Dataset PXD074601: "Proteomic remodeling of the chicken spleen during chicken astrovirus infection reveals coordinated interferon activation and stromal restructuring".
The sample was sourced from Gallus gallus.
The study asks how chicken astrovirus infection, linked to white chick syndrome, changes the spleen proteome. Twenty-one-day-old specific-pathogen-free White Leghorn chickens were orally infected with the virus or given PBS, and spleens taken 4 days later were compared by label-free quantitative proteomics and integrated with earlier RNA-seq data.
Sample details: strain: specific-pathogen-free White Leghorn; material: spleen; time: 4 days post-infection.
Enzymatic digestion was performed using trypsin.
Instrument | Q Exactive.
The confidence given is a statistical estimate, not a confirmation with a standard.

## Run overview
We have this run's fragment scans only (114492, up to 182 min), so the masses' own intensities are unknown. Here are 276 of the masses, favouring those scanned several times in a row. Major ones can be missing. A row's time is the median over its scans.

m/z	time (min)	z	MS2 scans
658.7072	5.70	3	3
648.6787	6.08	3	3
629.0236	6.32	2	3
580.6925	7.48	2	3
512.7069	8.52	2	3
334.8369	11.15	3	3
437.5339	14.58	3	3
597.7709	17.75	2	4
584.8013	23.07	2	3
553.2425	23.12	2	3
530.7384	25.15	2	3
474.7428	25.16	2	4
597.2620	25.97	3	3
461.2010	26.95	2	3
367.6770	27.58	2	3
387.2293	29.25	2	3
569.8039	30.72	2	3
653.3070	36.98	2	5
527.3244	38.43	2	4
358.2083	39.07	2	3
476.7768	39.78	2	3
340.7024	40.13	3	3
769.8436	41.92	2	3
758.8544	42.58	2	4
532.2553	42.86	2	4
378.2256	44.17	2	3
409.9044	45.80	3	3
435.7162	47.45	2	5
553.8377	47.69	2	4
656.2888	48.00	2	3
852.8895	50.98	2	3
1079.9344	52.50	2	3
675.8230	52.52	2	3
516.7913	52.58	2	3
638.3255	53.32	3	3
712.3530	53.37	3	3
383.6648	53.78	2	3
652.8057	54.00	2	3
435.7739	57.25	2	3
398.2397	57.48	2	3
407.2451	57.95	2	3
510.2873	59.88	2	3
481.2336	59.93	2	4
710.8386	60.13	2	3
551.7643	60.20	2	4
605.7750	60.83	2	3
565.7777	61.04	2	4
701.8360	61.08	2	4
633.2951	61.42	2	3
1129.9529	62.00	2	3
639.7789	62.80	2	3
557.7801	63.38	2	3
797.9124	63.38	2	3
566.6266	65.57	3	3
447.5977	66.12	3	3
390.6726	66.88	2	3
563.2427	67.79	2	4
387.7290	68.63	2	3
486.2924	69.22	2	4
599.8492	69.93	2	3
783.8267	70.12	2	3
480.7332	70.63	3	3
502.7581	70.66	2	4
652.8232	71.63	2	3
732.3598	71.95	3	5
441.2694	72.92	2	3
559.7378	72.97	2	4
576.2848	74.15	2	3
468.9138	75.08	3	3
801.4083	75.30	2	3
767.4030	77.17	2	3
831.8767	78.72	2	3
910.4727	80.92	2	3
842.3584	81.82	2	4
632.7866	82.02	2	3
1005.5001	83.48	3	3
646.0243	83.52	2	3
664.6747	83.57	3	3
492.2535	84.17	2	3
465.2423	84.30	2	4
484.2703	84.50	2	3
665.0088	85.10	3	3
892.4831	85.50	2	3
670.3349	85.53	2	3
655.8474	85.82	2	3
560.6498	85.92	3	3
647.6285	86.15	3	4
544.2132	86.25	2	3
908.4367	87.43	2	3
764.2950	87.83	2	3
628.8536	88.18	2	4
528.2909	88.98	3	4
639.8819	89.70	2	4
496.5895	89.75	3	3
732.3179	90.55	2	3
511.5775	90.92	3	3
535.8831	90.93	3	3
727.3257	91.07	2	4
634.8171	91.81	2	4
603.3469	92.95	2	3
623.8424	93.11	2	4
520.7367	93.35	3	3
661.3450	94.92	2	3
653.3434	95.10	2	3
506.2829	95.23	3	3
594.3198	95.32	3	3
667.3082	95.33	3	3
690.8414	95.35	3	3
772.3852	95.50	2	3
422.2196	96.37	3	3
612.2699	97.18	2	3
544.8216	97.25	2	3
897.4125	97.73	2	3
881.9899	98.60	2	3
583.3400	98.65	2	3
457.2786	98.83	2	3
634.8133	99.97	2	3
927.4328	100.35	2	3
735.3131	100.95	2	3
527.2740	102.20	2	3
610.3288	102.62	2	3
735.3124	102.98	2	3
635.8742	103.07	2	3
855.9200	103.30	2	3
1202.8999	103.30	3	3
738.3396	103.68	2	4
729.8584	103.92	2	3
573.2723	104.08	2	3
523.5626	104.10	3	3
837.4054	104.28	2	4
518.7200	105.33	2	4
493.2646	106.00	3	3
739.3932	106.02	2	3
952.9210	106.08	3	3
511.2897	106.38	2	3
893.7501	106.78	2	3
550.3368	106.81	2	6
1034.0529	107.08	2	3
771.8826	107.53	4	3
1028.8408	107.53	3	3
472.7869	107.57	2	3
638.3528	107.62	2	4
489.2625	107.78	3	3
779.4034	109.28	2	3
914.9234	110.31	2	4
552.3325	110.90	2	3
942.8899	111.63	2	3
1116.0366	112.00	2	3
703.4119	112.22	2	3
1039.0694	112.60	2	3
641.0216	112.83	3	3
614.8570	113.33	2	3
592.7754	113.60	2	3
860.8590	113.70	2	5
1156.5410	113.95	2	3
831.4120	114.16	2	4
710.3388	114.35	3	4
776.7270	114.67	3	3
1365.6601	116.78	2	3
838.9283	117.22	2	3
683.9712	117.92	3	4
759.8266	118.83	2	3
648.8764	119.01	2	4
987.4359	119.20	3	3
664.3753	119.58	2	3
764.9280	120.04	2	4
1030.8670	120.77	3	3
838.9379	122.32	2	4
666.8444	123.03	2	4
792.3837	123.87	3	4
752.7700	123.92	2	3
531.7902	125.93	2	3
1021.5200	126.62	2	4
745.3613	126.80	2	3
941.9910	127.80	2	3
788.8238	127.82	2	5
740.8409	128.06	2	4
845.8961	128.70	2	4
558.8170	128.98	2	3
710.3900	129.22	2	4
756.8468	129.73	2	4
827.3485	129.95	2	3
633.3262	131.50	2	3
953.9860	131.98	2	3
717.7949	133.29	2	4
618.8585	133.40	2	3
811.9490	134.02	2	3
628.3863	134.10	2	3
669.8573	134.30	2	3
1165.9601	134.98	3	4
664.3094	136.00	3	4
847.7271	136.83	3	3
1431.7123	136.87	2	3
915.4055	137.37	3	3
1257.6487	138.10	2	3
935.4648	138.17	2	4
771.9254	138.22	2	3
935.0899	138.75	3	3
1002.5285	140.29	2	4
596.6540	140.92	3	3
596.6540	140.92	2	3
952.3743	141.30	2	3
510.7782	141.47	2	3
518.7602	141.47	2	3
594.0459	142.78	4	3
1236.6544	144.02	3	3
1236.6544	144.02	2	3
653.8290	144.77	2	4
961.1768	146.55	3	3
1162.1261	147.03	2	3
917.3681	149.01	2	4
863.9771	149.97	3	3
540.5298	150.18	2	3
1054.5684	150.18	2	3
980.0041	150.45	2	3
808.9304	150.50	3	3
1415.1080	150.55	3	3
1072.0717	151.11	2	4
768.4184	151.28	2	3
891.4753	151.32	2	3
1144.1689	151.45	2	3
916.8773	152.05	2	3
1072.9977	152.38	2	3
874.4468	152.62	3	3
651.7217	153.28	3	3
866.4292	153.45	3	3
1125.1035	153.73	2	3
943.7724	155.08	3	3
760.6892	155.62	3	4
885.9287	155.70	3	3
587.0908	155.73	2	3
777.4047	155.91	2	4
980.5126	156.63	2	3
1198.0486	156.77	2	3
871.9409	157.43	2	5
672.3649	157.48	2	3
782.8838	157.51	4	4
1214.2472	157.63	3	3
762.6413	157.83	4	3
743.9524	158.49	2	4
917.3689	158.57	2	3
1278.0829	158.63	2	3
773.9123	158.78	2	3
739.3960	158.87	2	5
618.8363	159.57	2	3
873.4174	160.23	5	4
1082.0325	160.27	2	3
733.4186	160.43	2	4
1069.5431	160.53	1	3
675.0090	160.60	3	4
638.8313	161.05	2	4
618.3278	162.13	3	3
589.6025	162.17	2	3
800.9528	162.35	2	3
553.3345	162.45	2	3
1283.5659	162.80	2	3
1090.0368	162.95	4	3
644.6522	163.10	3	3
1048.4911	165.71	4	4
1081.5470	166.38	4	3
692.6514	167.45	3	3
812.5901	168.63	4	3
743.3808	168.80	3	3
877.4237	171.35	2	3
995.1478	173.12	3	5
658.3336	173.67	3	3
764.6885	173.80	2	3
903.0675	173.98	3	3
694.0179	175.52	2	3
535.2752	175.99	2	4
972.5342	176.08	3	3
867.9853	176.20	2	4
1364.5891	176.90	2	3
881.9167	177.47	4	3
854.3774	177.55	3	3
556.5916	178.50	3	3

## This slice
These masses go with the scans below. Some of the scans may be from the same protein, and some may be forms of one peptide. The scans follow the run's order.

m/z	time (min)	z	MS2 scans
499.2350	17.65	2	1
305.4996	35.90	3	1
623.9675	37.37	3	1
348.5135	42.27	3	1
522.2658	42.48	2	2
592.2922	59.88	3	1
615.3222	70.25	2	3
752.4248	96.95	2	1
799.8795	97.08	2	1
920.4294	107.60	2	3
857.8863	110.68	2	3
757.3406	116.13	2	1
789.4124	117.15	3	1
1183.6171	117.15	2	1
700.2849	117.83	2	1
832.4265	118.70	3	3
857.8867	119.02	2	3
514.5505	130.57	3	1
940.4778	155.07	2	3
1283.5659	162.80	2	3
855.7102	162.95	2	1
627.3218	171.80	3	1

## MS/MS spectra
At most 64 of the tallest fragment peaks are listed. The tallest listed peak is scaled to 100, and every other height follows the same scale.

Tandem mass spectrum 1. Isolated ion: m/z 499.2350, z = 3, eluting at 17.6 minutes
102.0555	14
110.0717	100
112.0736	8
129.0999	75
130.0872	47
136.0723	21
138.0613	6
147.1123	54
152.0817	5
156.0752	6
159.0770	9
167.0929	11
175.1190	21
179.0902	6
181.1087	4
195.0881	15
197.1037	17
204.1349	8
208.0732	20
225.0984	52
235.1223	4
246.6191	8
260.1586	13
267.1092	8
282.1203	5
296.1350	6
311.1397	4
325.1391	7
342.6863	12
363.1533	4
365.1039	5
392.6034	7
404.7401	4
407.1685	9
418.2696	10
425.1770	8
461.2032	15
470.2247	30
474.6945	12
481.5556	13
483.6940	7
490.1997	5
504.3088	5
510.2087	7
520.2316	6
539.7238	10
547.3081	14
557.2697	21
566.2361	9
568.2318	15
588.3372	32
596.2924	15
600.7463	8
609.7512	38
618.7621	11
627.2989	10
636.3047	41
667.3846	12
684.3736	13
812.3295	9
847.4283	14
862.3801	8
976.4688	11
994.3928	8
Fragment assignments: y1 +K (147.1123); y4 +GTI (418.2696); y5 +E (547.3081); y6 +H (684.3736); y6 2+ (342.6863); y7 +Y (847.4283); y8 +E (976.4688); y9 2+ +H (557.2697); y11 2+ +GT (636.3047); y12 3+ +H (470.2247); b2 +SH (225.0984); b3 +G (282.1203); b5 +TH (520.2316); b6 2+ +E (325.1391); b7 +Y (812.3295); b9 2+ +HE (539.7238); b10 2+ +G (568.2318); b11 2+ +T (618.7621); y1-NH3 (130.0872); y11-H2O 2+ (627.2989); b11-H2O 2+ (609.7512); a2 (197.1037); int. GT (159.0770); int. HG-CO (167.0929); int. HG (195.0881); int. HE (267.1092); int. HGT (296.1350); int. GTHE (425.1770); Imm-E (102.0555); Imm-H (110.0717)
Plausible peptides:
- SHGTHEYHEGTIK (confidence 0.99)
Source protein: Pyruvate kinase PKM (PKM, P00548)

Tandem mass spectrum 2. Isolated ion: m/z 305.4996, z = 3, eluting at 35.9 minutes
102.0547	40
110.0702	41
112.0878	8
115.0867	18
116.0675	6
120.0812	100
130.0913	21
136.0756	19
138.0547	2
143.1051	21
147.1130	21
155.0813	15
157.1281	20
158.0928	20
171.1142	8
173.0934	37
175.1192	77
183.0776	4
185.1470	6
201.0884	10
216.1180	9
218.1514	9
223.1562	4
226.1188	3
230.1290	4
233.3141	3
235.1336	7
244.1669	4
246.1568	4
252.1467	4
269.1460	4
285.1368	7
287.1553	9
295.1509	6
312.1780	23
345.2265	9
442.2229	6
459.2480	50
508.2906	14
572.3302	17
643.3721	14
Fragment assignments: y1 +R (175.1192); y2 +H (312.1780); y3 +F (459.2480); y3 2+ (230.1290); y4 +I (572.3302); y5 +A (643.3721); b2 +AE (201.0884); y1-NH3 (158.0928); y2-NH3 (295.1509); y3-NH3 (442.2229); b2-H2O (183.0776); a2 (173.0934); int. FH (285.1368); Imm-E (102.0547); Imm-H (110.0702); Imm-R-NH3 (112.0878); Imm-F (120.0812)
Plausible peptides:
- AEAAIFHR (confidence 0.99)
Source protein: a variant or close relative of Pyruvate kinase PKM (PKM, P00548)

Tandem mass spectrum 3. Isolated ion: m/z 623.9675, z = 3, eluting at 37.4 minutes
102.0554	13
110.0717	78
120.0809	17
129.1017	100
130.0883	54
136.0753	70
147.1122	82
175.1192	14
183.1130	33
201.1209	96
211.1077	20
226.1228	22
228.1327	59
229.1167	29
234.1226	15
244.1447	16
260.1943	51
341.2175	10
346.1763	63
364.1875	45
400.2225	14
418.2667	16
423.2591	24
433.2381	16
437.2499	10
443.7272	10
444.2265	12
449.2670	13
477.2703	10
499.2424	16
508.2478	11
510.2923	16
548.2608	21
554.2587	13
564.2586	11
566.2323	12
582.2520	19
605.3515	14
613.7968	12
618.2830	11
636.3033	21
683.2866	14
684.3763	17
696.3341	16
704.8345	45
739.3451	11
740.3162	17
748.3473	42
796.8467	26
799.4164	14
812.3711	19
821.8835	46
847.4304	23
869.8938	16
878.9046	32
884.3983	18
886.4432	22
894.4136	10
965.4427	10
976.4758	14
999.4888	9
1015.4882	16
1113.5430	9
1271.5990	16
Compared with scan 1, this peptide measures about 374.20 Da heavier. Recurring here: scan 1's y1, y4, y6, y7, y8 and y11 2+. Moved by the same mass: that scan's b5 to 894.4136 (b8 here).
Fragment assignments: y1 +K (147.1122); y2 +I (260.1943); y4 +GT (418.2667); y6 +HE (684.3763); y7 +Y (847.4304); y8 +E (976.4758); y9 +H (1113.5430); y11 +GT (1271.5990); y11 2+ (636.3033); y12 2+ +H (704.8345); y13 2+ +S (748.3473); y14 2+ +F (821.8835); y15 2+ +N (878.9046); b2 +LN (228.1327); b8 (894.4136); y1-H2O (129.1017); y1-NH3 (130.0883); y4-NH3 2+ (201.1209); y9-H2O 2+ (548.2608); y15-H2O 2+ (869.8938); b2-NH3 (211.1077); b4-H2O (444.2265); b7-H2O (739.3451); b14-H2O 2+ (796.8467); parent-NH3 3+ (618.2830); Imm-E (102.0554); Imm-H (110.0717); Imm-F (120.0809); Imm-Y (136.0753)
Plausible peptides:
- LNFSHGTHEYHEGTIK (confidence 0.99)
Source protein: Pyruvate kinase PKM (PKM, P00548)

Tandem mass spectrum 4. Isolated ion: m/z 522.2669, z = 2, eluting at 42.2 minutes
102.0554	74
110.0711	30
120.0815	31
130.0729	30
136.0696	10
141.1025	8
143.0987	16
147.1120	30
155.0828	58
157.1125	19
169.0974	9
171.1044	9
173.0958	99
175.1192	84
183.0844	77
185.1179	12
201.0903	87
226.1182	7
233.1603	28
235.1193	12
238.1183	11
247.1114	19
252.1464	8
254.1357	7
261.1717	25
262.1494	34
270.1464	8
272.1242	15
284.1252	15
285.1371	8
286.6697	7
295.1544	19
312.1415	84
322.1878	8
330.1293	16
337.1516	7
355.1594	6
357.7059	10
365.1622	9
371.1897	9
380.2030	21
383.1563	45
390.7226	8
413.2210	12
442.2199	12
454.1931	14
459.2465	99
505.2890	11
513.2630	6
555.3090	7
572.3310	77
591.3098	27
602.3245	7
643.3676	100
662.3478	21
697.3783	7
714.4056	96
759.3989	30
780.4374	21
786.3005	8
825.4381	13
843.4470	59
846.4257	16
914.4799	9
Against scan 2, the neutral mass is about 129.04 Da heavier. The peaks in common include scan 2's y1, y3, y4 and y5. Moved by the same mass: scan 2's b2 to 330.1293 (b3 here).
Fragment assignments: y1 +R (175.1192); y3 +FH (459.2465); y4 +I (572.3310); y4 2+ (286.6697); y5 +A (643.3676); y5 2+ (322.1878); y6 +A (714.4056); y6 2+ (357.7059); y7 +E (843.4470); y8 +A (914.4799); b3 +EAE (330.1293); y2-NH3 (295.1544); y3-NH3 (442.2199); y4-NH3 (555.3090); y6-NH3 (697.3783); y7-H2O (825.4381); y7-H2O 2+ (413.2210); b4-H2O (383.1563); b5-H2O (454.1931); a1 (102.0554); parent-H2O 2+ (513.2630); int. AEA (272.1242); int. FH (285.1371); Imm-H (110.0711); Imm-F (120.0815)
Plausible peptides:
- EAEAAIFHR (confidence 0.99)
Source protein: a variant or close relative of Pyruvate kinase PKM (PKM, P00548)

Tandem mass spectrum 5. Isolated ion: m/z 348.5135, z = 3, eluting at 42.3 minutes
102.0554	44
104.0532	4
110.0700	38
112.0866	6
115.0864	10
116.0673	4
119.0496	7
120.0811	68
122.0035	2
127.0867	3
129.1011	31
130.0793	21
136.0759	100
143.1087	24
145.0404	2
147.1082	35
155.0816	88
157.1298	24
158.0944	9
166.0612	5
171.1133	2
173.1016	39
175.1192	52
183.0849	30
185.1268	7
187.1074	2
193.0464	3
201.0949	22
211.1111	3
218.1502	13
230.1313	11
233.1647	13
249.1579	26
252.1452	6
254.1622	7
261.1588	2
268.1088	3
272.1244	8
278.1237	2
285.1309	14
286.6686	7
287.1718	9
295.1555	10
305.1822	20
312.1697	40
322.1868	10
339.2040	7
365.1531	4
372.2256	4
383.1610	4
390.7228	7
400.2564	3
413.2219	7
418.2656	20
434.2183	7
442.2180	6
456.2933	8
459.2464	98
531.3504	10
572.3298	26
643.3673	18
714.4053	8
Same neutral mass as scan 4, at another charge and at about the same time. Recurring here: scan 4's y1, y3, y4, y4 2+, y5, y5 2+ and y6.
Fragment assignments: y1 +R (175.1192); y3 +FH (459.2464); y4 +I (572.3298); y4 2+ (286.6686); y5 +A (643.3673); y5 2+ (322.1868); y6 +A (714.4053); y1-NH3 (158.0944); y3-NH3 (442.2180); y7-H2O 2+ (413.2219); a1 (102.0554); int. AEA (272.1244); Imm-H (110.0700); Imm-R-NH3 (112.0866); Imm-F (120.0811)
Plausible peptides:
- EAEAAIFHR (confidence 0.99)
Source protein: a variant or close relative of Pyruvate kinase PKM (PKM, P00548)

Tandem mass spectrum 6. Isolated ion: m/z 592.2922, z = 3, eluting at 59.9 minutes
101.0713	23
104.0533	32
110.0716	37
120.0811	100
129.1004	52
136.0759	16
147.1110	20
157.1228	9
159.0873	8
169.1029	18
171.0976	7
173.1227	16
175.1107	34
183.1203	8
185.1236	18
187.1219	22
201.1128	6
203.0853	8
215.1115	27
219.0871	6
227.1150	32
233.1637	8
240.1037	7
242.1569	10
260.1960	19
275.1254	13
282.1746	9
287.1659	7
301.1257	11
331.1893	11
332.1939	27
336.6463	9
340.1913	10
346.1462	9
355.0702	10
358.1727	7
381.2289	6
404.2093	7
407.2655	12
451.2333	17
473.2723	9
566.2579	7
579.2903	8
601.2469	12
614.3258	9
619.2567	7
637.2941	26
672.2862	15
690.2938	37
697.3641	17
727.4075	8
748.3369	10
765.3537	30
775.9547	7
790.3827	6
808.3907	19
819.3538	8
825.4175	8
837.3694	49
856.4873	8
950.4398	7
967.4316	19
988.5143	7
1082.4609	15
Fragment assignments: y2 +HA (227.1150); y3 +L (340.1913); y6 +TQQ (697.3641); y7 +Q (825.4175); b2 +HH (275.1254); b6 (619.2567); b7 +A (690.2938); b8 +F (837.3694); b9 +I (950.4398); y4-NH3 (451.2333); y5-NH3 (579.2903); y7-NH3 (808.3907); y7-H2O 2+ (404.2093); b6-H2O (601.2469); b6-H2O 2+ (301.1257); b7-H2O (672.2862); b7-H2O 2+ (336.6463); b8-H2O (819.3538); int. AFI (332.1939); int. QTQ (358.1727); Imm-Q (101.0713); Imm-H (110.0716); Imm-F (120.0811)
Plausible peptides:
- HHDAGTAFIQTQQLHA (confidence 0.99)
Source protein: Pyruvate kinase PKM (PKM, P00548)

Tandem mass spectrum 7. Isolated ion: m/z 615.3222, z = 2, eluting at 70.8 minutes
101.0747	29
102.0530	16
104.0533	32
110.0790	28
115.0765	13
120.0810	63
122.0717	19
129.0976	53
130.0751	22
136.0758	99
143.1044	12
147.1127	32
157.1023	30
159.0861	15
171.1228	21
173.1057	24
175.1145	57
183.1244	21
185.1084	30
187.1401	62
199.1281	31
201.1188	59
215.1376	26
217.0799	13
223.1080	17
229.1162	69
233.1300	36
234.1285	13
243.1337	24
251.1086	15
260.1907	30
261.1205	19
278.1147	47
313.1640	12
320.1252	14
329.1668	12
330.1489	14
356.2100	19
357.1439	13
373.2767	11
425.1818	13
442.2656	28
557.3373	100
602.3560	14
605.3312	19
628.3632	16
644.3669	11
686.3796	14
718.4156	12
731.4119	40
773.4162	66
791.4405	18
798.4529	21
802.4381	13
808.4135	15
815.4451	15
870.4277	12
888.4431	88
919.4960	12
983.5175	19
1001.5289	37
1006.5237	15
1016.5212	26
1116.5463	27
Fragment assignments: y5 (557.3373); y6 +E (686.3796); y7 +S (773.4162); y8 +D (888.4431); y9 +I (1001.5289); y10 +D (1116.5463); b2 +LD (229.1162); y8-H2O (870.4277); y9-H2O (983.5175); a2 (201.1188); Imm-E (102.0530)
Plausible peptides:
- LDIDSEPTIAR (confidence 0.99)
Source protein: Pyruvate kinase PKM (PKM, P00548)

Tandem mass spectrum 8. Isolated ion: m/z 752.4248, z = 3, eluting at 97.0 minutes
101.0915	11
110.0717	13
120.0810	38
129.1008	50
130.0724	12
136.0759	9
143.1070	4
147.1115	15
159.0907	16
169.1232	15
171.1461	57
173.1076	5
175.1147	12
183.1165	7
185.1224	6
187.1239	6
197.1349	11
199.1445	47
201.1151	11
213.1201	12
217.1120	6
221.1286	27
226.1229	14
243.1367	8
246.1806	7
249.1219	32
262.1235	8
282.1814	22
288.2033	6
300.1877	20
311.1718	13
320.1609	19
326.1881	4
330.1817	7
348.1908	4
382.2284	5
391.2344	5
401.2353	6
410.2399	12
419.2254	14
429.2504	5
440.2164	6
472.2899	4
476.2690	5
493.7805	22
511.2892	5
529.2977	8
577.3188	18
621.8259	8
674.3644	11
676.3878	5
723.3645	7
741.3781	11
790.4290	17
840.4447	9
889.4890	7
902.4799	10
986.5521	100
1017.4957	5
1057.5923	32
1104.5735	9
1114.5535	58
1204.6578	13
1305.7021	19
Fragment assignments: none made
Plausible peptides: no peptide assigned

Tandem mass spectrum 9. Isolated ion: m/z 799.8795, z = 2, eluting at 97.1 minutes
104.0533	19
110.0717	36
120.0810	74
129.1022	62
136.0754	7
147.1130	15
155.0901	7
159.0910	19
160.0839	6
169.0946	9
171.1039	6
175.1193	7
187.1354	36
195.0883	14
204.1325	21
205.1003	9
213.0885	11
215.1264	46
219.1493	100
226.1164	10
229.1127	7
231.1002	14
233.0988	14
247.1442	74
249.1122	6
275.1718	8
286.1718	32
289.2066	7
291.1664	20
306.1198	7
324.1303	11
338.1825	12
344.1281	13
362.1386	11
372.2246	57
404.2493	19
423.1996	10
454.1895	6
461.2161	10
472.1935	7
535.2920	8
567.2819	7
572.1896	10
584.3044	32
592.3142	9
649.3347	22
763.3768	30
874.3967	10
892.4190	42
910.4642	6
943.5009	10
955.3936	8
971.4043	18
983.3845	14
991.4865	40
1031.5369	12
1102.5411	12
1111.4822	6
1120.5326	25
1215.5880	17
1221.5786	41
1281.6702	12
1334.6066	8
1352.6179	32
Fragment assignments: y1 +K (147.1130); y3 +GS (291.1664); y4 +L (404.2493); y5 +M (535.2920); y6 +G (592.3142); y7 +G (649.3347); y8 +N (763.3768); y9 +E (892.4190); y10 +V (991.4865); y11 +E (1120.5326); y12 +T (1221.5786); y13 +M (1352.6179); b2 +FV (247.1442); y1-H2O (129.1022); y13-H2O (1334.6066); a2 (219.1493); int. MTE-H2O (344.1281); int. MTE (362.1386); Imm-M (104.0533); Imm-F (120.0810)
Plausible peptides:
- FVMTEVENGGMLGSK (confidence 0.99)
Source protein: Pyruvate kinase PKM (PKM, P00548)

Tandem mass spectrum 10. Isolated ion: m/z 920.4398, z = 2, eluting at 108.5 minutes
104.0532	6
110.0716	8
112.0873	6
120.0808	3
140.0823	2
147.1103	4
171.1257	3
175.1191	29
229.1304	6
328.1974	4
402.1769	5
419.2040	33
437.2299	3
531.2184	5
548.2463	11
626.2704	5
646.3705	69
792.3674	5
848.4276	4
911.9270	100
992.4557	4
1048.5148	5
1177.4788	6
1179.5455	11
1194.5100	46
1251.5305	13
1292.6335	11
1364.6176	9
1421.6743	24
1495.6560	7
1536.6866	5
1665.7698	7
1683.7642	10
Fragment assignments: y1 +R (175.1191); y6 (646.3705); y8 +SD (848.4276); y10 +EA (1048.5148); y11 +M (1179.5455); y12 +I (1292.6335); y13 +E (1421.6743); y14 +D (1536.6866); y15 +F (1683.7642); b3 +RFD (419.2040); b4 +E (548.2463); b6 +IM (792.3674); b8 +EA (992.4557); b10 +SD (1194.5100); b11 +G (1251.5305); b11 2+ (626.2704); b12 +I (1364.6176); b13 +M (1495.6560); b15 +VA (1665.7698); y2-NH3 (229.1304); y3-NH3 (328.1974); b3-NH3 (402.1769); b4-NH3 (531.2184); b10-NH3 (1177.4788); parent-NH3 2+ (911.9270); Imm-M (104.0532); Imm-R-NH3 (112.0873); Imm-F (120.0808)
Plausible peptides:
- RFDEIMEASDGIMVAR (confidence 0.99)
Source protein: Pyruvate kinase PKM (PKM, P00548)

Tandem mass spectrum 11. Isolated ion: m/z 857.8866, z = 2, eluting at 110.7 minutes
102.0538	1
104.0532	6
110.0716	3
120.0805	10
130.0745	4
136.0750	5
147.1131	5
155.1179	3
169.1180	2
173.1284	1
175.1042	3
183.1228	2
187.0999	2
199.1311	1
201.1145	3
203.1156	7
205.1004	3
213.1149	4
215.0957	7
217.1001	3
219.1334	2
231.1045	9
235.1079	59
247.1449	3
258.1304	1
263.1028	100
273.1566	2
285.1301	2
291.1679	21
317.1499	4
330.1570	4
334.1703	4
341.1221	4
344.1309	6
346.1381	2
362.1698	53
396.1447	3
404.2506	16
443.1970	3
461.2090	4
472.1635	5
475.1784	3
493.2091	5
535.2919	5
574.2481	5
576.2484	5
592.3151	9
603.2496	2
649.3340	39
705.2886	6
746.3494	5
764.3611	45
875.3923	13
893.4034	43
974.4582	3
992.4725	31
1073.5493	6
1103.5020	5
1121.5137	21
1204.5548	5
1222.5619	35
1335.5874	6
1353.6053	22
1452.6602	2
Relative to scan 9, this peptide measures about 116.01 Da heavier. The peaks in common include scan 9's y1, y3, y4, y5, y6 and y7.
Fragment assignments: y1 +K (147.1131); y3 +GS (291.1679); y4 +L (404.2506); y5 +M (535.2919); y6 +G (592.3151); y7 +G (649.3340); y8 +N[Deamidated] (764.3611); y9 +E (893.4034); y10 +V (992.4725); y11 +E (1121.5137); y12 +T (1222.5619); y13 +M (1353.6053); y14 +V (1452.6602); b2 +DF (263.1028); b3 +V (362.1698); b4 +M (493.2091); y3-H2O (273.1566); y8-H2O (746.3494); y9-H2O (875.3923); y10-H2O (974.4582); y11-H2O (1103.5020); y12-H2O (1204.5548); y13-H2O (1335.5874); b5-H2O (576.2484); b6-H2O (705.2886); a2 (235.1079); int. FV (247.1449); int. VMTE (461.2090); Imm-E (102.0538); Imm-M (104.0532); Imm-F (120.0805)
Plausible peptides:
- DFVMTEVEN[Deamidated]GGMLGSK (confidence 0.99)
Source protein: Pyruvate kinase PKM (PKM, P00548)

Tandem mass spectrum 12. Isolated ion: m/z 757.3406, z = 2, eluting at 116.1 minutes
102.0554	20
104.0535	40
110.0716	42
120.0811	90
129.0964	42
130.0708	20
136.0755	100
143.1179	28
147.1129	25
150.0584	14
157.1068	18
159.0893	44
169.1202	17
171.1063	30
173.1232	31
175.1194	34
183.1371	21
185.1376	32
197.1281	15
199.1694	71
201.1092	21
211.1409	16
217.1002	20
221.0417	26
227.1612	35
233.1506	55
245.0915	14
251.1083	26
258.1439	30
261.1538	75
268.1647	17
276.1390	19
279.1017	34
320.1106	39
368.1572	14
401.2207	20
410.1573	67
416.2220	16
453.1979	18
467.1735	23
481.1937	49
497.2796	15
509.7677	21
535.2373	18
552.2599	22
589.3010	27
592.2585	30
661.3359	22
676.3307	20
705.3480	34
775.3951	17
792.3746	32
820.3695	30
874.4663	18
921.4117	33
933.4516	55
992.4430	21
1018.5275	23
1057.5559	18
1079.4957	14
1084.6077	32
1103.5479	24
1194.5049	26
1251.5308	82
Against scan 10, this peptide measures about 326.20 Da lighter. The peaks in common include scan 10's b6, b8, b10 and b11.
Fragment assignments: y1 +M (150.0584); b5 (661.3359); b6 +M (792.3746); b7 +E (921.4117); b8 +A (992.4430); b9 +S (1079.4957); b10 +D (1194.5049); b11 +G (1251.5308); Imm-E (102.0554); Imm-M (104.0535); Imm-F (120.0811)
Plausible peptides:
- RFDEIMEASDGIM (confidence 0.99)
Source protein: Pyruvate kinase PKM (PKM, P00548)

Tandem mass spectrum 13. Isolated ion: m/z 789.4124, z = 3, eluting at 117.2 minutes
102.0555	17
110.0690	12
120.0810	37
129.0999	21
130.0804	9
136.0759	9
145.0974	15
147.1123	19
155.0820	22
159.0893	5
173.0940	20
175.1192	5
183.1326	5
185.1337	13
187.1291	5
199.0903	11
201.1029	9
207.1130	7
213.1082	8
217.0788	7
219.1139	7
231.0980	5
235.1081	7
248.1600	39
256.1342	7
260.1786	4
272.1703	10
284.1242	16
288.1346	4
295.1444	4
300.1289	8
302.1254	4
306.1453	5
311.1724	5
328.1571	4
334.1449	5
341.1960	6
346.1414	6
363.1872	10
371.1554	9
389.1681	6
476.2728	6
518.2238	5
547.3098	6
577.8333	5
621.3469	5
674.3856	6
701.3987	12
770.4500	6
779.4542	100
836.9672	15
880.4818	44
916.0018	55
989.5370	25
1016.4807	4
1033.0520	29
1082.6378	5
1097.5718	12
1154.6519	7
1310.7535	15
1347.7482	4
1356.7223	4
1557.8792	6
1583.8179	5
Fragment assignments: y1 +K (147.1123); y2 +T (248.1600); y3 +D (363.1872); y4 +L (476.2728); y5 +A (547.3098); y12 2+ (674.3856); y14 2+ +PI (779.4542); y15 2+ +D (836.9672); y16 2+ +S (880.4818); y17 2+ +A (916.0018); y18 2+ +F (989.5370); y19 2+ +S (1033.0520); y20 2+ +E (1097.5718); b2 +AT (173.0940); b4 +ES (389.1681); y14-H2O 2+ (770.4500); b2-H2O (155.0820); b3-H2O (284.1242); b4-H2O (371.1554); b5-H2O (518.2238); a2 (145.0974); int. SF-CO (207.1130); int. FA (219.1139); int. TE (231.0980); int. SF (235.1081); int. SFA-H2O (288.1346); int. SFA (306.1453); Imm-E (102.0555); Imm-F (120.0810); Imm-Y (136.0759)
Plausible peptides:
- ATESFASDPITYRPVAIALDTK (confidence 0.99)
Source protein: Pyruvate kinase PKM (PKM, P00548)

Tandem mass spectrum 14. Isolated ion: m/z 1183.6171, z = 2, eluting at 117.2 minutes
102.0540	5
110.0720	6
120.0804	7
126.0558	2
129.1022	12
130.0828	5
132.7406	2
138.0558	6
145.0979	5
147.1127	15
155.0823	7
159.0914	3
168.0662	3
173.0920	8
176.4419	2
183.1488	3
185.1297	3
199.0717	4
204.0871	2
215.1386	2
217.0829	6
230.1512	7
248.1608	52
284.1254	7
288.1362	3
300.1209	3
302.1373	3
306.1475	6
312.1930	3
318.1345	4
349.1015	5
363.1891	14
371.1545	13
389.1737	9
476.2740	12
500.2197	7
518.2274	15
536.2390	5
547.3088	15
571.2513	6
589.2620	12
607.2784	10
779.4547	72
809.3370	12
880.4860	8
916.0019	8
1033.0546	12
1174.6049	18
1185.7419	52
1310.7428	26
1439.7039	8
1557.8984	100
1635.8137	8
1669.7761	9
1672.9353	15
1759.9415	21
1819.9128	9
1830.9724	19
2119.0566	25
The same neutral mass as scan 13, in a different charge state and at about the same time. Recurring here: that scan's y2, y3, y4, y5, y14 2+, y16 2+, y17 2+ and y19 2+.
Fragment assignments: y1 +K (147.1127); y2 +T (248.1608); y3 +D (363.1891); y4 +L (476.2740); y5 +A (547.3088); y14 (1557.8984); y14 2+ (779.4547); y15 +D (1672.9353); y16 +S (1759.9415); y16 2+ (880.4860); y17 +A (1830.9724); y17 2+ (916.0019); y19 2+ +SF (1033.0546); b2 +AT (173.0920); b3 +E (302.1373); b4 +S (389.1737); b5 +F (536.2390); b6 +A (607.2784); b8 +SD (809.3370); b13 (1439.7039); b15 +PV (1635.8137); b17 +AI (1819.9128); b20 +ALD (2119.0566); y1-H2O (129.1022); y2-H2O (230.1512); b2-H2O (155.0823); b3-H2O (284.1254); b4-H2O (371.1545); b5-H2O (518.2274); b6-H2O (589.2620); a2 (145.0979); parent-H2O 2+ (1174.6049); int. AI (185.1297); int. ES-H2O (199.0717); int. IT (215.1386); int. ES (217.0829); int. SFA-H2O (288.1362); int. SDP (300.1209); int. SFA (306.1475); int. PIT (312.1930); Imm-E (102.0540); Imm-F (120.0804)
Plausible peptides:
- ATESFASDPITYRPVAIALDTK (confidence 0.99)
Source protein: Pyruvate kinase PKM (PKM, P00548)

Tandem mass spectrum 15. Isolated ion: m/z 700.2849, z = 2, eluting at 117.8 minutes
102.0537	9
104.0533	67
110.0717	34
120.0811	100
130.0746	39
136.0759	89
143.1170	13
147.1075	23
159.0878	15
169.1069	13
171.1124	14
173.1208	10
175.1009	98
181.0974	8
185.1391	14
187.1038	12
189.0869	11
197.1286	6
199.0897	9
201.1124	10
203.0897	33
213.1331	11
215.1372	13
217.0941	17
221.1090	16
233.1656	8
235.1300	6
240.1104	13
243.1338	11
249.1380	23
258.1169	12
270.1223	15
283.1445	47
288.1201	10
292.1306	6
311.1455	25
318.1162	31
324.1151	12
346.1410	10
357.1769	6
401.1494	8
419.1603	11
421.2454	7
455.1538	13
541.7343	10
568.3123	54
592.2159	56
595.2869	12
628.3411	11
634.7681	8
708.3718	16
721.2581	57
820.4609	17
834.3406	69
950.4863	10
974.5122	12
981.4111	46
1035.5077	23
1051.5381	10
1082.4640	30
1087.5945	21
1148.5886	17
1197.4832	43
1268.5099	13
Fragment assignments: y2 +C[Methylthio]R (324.1151); y3 +M (455.1538); y4 +H (592.2159); y5 +E (721.2581); y6 +L (834.3406); y7 +F (981.4111); y8 +T (1082.4640); y8 2+ (541.7343); y9 +D (1197.4832); y10 +A (1268.5099); y10 2+ (634.7681); b3 +MAD (318.1162); b4 +T (419.1603); b4-H2O (401.1494); int. LE-CO (215.1372); int. LE (243.1338); int. ADT (288.1201); Imm-E (102.0537); Imm-M (104.0533); Imm-H (110.0717); Imm-F (120.0811)
Plausible peptides:
- MADTFLEHMC[Methylthio]R (confidence 0.99)
Source protein: Pyruvate kinase PKM (PKM, P00548)

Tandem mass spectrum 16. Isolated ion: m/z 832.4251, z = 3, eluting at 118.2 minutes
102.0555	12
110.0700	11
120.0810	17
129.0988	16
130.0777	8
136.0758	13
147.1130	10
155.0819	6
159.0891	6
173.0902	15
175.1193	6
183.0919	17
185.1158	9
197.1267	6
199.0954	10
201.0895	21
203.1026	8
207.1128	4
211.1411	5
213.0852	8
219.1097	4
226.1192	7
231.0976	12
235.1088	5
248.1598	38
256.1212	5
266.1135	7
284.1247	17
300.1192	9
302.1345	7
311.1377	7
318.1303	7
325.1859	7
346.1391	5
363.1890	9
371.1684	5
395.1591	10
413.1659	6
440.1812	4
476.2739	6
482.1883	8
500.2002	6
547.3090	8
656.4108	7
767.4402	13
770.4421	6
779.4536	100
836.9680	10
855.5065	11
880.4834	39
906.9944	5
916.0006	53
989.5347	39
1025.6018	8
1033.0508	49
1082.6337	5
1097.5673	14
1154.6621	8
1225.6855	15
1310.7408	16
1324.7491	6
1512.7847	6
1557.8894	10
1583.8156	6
Relative to scan 14, this peptide measures about 129.03 Da heavier. Recurring here: scan 14's y3, y4, y5, y14, y14 2+, y16 2+, y17 2+ and y19 2+. Shifted by that mass: that scan's b2 to 302.1345 (b3 here).
Fragment assignments: y1 +K (147.1130); y2 +T (248.1598); y3 +D (363.1890); y4 +L (476.2739); y5 +A (547.3090); y14 (1557.8894); y14 2+ (779.4536); y15 2+ +D (836.9680); y16 2+ +S (880.4834); y17 2+ +A (916.0006); y18 2+ +F (989.5347); y19 2+ +S (1033.0508); y20 2+ +E (1097.5673); b2 +EA (201.0895); b3 +T (302.1345); y14-H2O 2+ (770.4421); y17-H2O 2+ (906.9944); b3-H2O (284.1247); b4-H2O (413.1659); b5-H2O (500.2002); a1 (102.0555); a2 (173.0902); int. PV (197.1267); int. TE-CO (203.1026); int. SF-CO (207.1128); int. DP (213.0852); int. TE (231.0976); int. SF (235.1088); int. SDP (300.1192); int. TES (318.1303); Imm-F (120.0810); Imm-Y (136.0758)
Plausible peptides:
- EATESFASDPITYRPVAIALDTK (confidence 0.99)
Source protein: Pyruvate kinase PKM (PKM, P00548)

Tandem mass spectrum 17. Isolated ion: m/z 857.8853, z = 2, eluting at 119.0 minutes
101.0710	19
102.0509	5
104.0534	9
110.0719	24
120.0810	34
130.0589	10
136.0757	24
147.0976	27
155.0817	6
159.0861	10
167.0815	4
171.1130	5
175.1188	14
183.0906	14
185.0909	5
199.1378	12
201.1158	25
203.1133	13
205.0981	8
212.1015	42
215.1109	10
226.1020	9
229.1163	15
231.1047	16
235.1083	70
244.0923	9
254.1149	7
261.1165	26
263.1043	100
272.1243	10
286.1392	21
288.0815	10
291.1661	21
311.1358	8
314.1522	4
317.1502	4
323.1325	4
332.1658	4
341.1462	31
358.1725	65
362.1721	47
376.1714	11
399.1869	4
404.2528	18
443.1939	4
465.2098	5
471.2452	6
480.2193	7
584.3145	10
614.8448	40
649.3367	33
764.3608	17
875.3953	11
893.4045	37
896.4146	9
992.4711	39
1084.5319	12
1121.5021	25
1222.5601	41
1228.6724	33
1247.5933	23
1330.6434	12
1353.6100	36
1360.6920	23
The same precursor as scan 11, but 8 min later. Shared peaks include scan 11's y4, y7, y8, y9, y10, y11, y12 and y13.
Fragment assignments: y3 +GSK (291.1661); y4 +L (404.2528); y7 +GGM (649.3367); y8 +N[Deamidated] (764.3608); y9 +E (893.4045); y10 +V (992.4711); y11 +E (1121.5021); y12 +T (1222.5601); y13 +M (1353.6100); b2 +DF (263.1043); b3 +V (362.1721); y9-H2O (875.3953); a2 (235.1083); int. LG (171.1130); int. EV (229.1163); int. VMT-H2O (314.1522); int. VMT (332.1658); Imm-M (104.0534); Imm-F (120.0810)
Plausible peptides:
- DFVMTEVEN[Deamidated]GGMLGSK (confidence 0.99)
Source protein: Pyruvate kinase PKM (PKM, P00548)

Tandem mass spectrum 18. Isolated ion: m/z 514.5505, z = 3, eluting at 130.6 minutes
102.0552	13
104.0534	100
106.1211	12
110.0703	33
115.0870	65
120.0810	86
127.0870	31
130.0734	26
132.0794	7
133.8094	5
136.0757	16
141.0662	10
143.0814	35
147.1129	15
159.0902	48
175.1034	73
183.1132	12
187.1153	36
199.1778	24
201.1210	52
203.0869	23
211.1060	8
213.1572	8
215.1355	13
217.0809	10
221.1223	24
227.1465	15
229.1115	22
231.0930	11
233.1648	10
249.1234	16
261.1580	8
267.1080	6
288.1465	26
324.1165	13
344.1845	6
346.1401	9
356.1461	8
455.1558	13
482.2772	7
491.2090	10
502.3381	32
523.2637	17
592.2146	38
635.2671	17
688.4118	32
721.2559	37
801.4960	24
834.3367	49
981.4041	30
Against scan 15, this peptide measures about 142.07 Da heavier. The peaks in common include scan 15's y2, y3, y4, y5, y6 and y7.
Fragment assignments: y2 +C[Methylthio]R (324.1165); y3 +M (455.1558); y4 +H (592.2146); y5 +E (721.2559); y6 +L (834.3367); y7 +F (981.4041); y7 2+ (491.2090); b2 +AA (143.0814); a2 (115.0870); int. DT (217.0809); int. FL-CO (233.1648); int. TF (249.1234); int. FL (261.1580); int. EH (267.1080); Imm-E (102.0552); Imm-M (104.0534); Imm-H (110.0703); Imm-F (120.0810)
Plausible peptides:
- AAMADTFLEHMC[Methylthio]R (confidence 0.99)
Source protein: Pyruvate kinase PKM (PKM, P00548)

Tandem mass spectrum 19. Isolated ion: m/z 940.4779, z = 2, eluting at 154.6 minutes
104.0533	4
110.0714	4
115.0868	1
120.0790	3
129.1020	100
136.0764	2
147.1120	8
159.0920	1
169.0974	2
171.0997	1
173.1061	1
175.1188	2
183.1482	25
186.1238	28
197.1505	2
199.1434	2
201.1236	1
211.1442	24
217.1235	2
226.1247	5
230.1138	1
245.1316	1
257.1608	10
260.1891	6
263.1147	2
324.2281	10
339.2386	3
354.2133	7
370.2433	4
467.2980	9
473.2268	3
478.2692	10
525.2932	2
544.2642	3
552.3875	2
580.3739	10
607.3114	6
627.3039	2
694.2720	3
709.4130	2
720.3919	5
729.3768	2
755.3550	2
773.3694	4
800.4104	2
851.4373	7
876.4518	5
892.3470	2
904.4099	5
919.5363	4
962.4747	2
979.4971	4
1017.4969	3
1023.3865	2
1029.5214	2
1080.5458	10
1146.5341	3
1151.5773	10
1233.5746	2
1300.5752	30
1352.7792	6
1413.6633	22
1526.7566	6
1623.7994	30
Fragment assignments: y1 +K (147.1120); y4 +SMI (478.2692); y5 +E (607.3114); y6 +L (720.3919); y7 +M (851.4373); y8 +Q (979.4971); y9 +T (1080.5458); y10 +A (1151.5773); y11 +C[Methylthio] (1300.5752); y12 +I (1413.6633); y13 +I (1526.7566); y14 +P (1623.7994); y15 2+ +K (876.4518); b3 +AGK (257.1608); b4 +P (354.2133); b5 +I (467.2980); b6 +I (580.3739); b7 +C[Methylthio] (729.3768); b8 +A (800.4104); b10 +TQ (1029.5214); y1-H2O (129.1020); y8-NH3 (962.4747); y13-NH3 2+ (755.3550); a6 (552.3875); int. PI-CO (183.1482); int. GK (186.1238); int. PI (211.1442); int. TQ (230.1138); int. ML (245.1316); int. PII (324.2281); int. KPI (339.2386); int. PIIC[Methylthio] (473.2268); int. PIIC[Methylthio]A (544.2642); Imm-M (104.0533)
Plausible peptides:
- AGKPIIC[Methylthio]ATQMLESMIK (confidence 0.99)
Source protein: Pyruvate kinase PKM (PKM, P00548)

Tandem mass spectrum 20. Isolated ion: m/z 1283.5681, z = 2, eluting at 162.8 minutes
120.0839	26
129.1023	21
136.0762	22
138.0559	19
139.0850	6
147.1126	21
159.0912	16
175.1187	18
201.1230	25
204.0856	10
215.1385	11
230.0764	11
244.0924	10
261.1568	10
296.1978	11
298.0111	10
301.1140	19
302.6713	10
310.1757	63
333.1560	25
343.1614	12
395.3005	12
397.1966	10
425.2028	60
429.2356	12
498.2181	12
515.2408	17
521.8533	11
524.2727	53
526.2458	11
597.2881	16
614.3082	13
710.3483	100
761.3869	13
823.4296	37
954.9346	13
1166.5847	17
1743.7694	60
Fragment assignments: y1 +K (147.1126); y2 +Y (310.1757); y3 +D (425.2028); y4 +V (524.2727); y5 +W (710.3483); y6 +L (823.4296); b2 +VT (201.1230); b4 +LD (429.2356); b6 +NA (614.3082); b7 +F (761.3869); y1-H2O (129.1023); b3-H2O (296.1978); b5-NH3 (526.2458); b6-NH3 (597.2881); int. TL (215.1385); int. DN (230.0764); int. EN (244.0924); int. DNA (301.1140); int. NAF (333.1560); int. LDN (343.1614); Imm-Y (136.0762); Imm-W (159.0912)
Plausible peptides:
- VTLDNAFMENC[Methylthio]DENVLWVDYK isolated at M+2 (confidence 0.90)
- VTLDNAFMENC[Methylthio]DEN[Deamidated]VLWVDYK isolated at M+1 (confidence 0.05)
The extra dalton could be deamidation or an isotope peak.
Source protein: Pyruvate kinase PKM (PKM, P00548)

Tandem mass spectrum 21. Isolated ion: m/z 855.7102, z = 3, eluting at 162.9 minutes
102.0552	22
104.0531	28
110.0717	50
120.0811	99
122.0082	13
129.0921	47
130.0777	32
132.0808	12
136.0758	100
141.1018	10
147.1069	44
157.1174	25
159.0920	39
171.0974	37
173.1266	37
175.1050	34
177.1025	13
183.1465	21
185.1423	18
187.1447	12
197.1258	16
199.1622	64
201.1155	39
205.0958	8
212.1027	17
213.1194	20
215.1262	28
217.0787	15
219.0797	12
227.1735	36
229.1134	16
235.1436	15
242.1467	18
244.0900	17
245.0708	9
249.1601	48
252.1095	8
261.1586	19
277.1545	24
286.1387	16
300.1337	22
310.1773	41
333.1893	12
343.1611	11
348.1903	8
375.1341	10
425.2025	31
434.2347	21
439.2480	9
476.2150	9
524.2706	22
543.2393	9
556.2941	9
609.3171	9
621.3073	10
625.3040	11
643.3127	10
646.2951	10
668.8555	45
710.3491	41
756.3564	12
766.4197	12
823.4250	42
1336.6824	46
Fragment assignments: y2 +YK (310.1773); y3 +D (425.2025); y4 +V (524.2706); y5 +W (710.3491); a2 (173.1266); int. LDN (343.1611); int. MEN (375.1341); Imm-E (102.0552); Imm-M (104.0531); Imm-F (120.0811); Imm-Y (136.0758); Imm-W (159.0920)
Plausible peptides:
- VTLDNAFMENC[Methylthio]DENVLWVDYK isolated at M+1 (confidence 0.85)
Source protein: Pyruvate kinase PKM (PKM, P00548)

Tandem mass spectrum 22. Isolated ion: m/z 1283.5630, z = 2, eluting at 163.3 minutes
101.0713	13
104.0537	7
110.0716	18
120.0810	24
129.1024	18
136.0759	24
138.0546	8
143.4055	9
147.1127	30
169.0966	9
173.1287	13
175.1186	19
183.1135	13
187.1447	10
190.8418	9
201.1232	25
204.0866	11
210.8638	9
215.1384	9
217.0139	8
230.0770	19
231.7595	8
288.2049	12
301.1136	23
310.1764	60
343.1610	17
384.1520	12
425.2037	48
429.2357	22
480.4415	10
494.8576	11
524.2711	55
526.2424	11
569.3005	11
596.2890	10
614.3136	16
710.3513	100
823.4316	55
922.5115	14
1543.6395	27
Fragment assignments: y1 +K (147.1127); y2 +Y (310.1764); y3 +D (425.2037); y4 +V (524.2711); y5 +W (710.3513); y6 +L (823.4316); y7 +V (922.5115); y12 (1543.6395); b2 +VT (201.1232); b4 +LD (429.2357); b6 +NA (614.3136); y1-H2O (129.1024); b2-H2O (183.1135); a2 (173.1287); int. TL-CO (187.1447); int. TL (215.1384); int. DN (230.0770); int. DNA (301.1136); int. LDN (343.1610); Imm-M (104.0537); Imm-F (120.0810); Imm-Y (136.0759)
Plausible peptides:
- VTLDNAFMENC[Methylthio]DENVLWVDYK isolated at M+2 (confidence 0.99)
Source protein: Pyruvate kinase PKM (PKM, P00548)

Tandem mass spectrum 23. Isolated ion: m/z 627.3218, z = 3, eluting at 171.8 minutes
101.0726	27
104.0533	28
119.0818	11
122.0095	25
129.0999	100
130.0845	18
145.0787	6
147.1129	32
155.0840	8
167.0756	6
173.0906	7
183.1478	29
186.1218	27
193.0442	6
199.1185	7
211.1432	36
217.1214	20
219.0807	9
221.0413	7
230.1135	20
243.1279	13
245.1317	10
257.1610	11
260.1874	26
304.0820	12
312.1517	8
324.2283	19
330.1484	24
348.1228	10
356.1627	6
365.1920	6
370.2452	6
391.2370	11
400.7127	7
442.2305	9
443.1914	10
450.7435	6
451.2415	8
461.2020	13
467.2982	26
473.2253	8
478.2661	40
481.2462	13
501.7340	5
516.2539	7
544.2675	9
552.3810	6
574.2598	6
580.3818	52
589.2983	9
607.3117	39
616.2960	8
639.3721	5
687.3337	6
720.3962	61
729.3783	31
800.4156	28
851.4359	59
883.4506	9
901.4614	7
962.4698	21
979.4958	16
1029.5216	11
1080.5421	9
Same neutral mass as scan 19, in a different charge state, but 17 min later. Recurring here: that scan's b10, y1, y4, y5, y6, y7, y8 and y9.
Fragment assignments: y1 +K (147.1129); y3 +MI (391.2370); y4 +S (478.2661); y5 +E (607.3117); y6 +L (720.3962); y7 +M (851.4359); y8 +Q (979.4958); y9 +T (1080.5421); b3 +AGK (257.1610); b5 +PI (467.2982); b6 +I (580.3818); b7 +C[Methylthio] (729.3783); b7 2+ (365.1920); b8 +A (800.4156); b8 2+ (400.7127); b9 +T (901.4614); b10 +Q (1029.5216); y1-NH3 (130.0845); y5-H2O (589.2983); y8-NH3 (962.4698); y8-H2O 2+ (481.2462); b9-H2O (883.4506); b9-H2O 2+ (442.2305); a2 (101.0726); int. AT (173.0906); int. PI-CO (183.1478); int. GK (186.1218); int. C[Methylthio]A-CO (193.0442); int. PI (211.1432); int. SM (219.0807); int. C[Methylthio]A (221.0413); int. TQ (230.1135); int. ML (245.1317); int. PII (324.2283); int. ESM (348.1228); int. PIIC[Methylthio] (473.2253); Imm-M (104.0533)
Plausible peptides:
- AGKPIIC[Methylthio]ATQMLESMIK (confidence 0.99)
Source protein: Pyruvate kinase PKM (PKM, P00548)

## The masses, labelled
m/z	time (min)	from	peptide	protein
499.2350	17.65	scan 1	SHGTHEYHEGTIK	PKM
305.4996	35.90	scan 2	AEAAIFHR	a variant or close relative of PKM
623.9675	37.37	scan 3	LNFSHGTHEYHEGTIK	PKM
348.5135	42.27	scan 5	EAEAAIFHR	a variant or close relative of PKM
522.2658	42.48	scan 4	EAEAAIFHR	a variant or close relative of PKM
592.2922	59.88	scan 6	HHDAGTAFIQTQQLHA	PKM
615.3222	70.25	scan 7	LDIDSEPTIAR	PKM
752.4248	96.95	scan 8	unknown	-
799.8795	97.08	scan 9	FVMTEVENGGMLGSK	PKM
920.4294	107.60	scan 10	RFDEIMEASDGIMVAR	PKM
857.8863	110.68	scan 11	DFVMTEVEN[Deamidated]GGMLGSK	PKM
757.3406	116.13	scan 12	RFDEIMEASDGIM	PKM
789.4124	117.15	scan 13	ATESFASDPITYRPVAIALDTK	PKM
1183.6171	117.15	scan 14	ATESFASDPITYRPVAIALDTK	PKM
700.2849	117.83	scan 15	MADTFLEHMC[Methylthio]R	PKM
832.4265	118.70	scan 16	EATESFASDPITYRPVAIALDTK	PKM
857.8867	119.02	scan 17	DFVMTEVEN[Deamidated]GGMLGSK	PKM
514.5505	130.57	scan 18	AAMADTFLEHMC[Methylthio]R	PKM
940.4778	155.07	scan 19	AGKPIIC[Methylthio]ATQMLESMIK	PKM
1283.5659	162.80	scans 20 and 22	VTLDNAFMENC[Methylthio]DENVLWVDYK isolated at M+2	PKM
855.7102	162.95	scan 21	VTLDNAFMENC[Methylthio]DENVLWVDYK isolated at M+1	PKM
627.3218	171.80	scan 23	AGKPIIC[Methylthio]ATQMLESMIK	PKM

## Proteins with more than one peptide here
- Scans 1, 2, 3, 4, 5, 6, 7, 9, 10, 11, 12, 13, 14, 15, 16, 17, 18, 19, 20, 21, 22 and 23: 16 peptides of Pyruvate kinase PKM (PKM, P00548) or of its close relatives.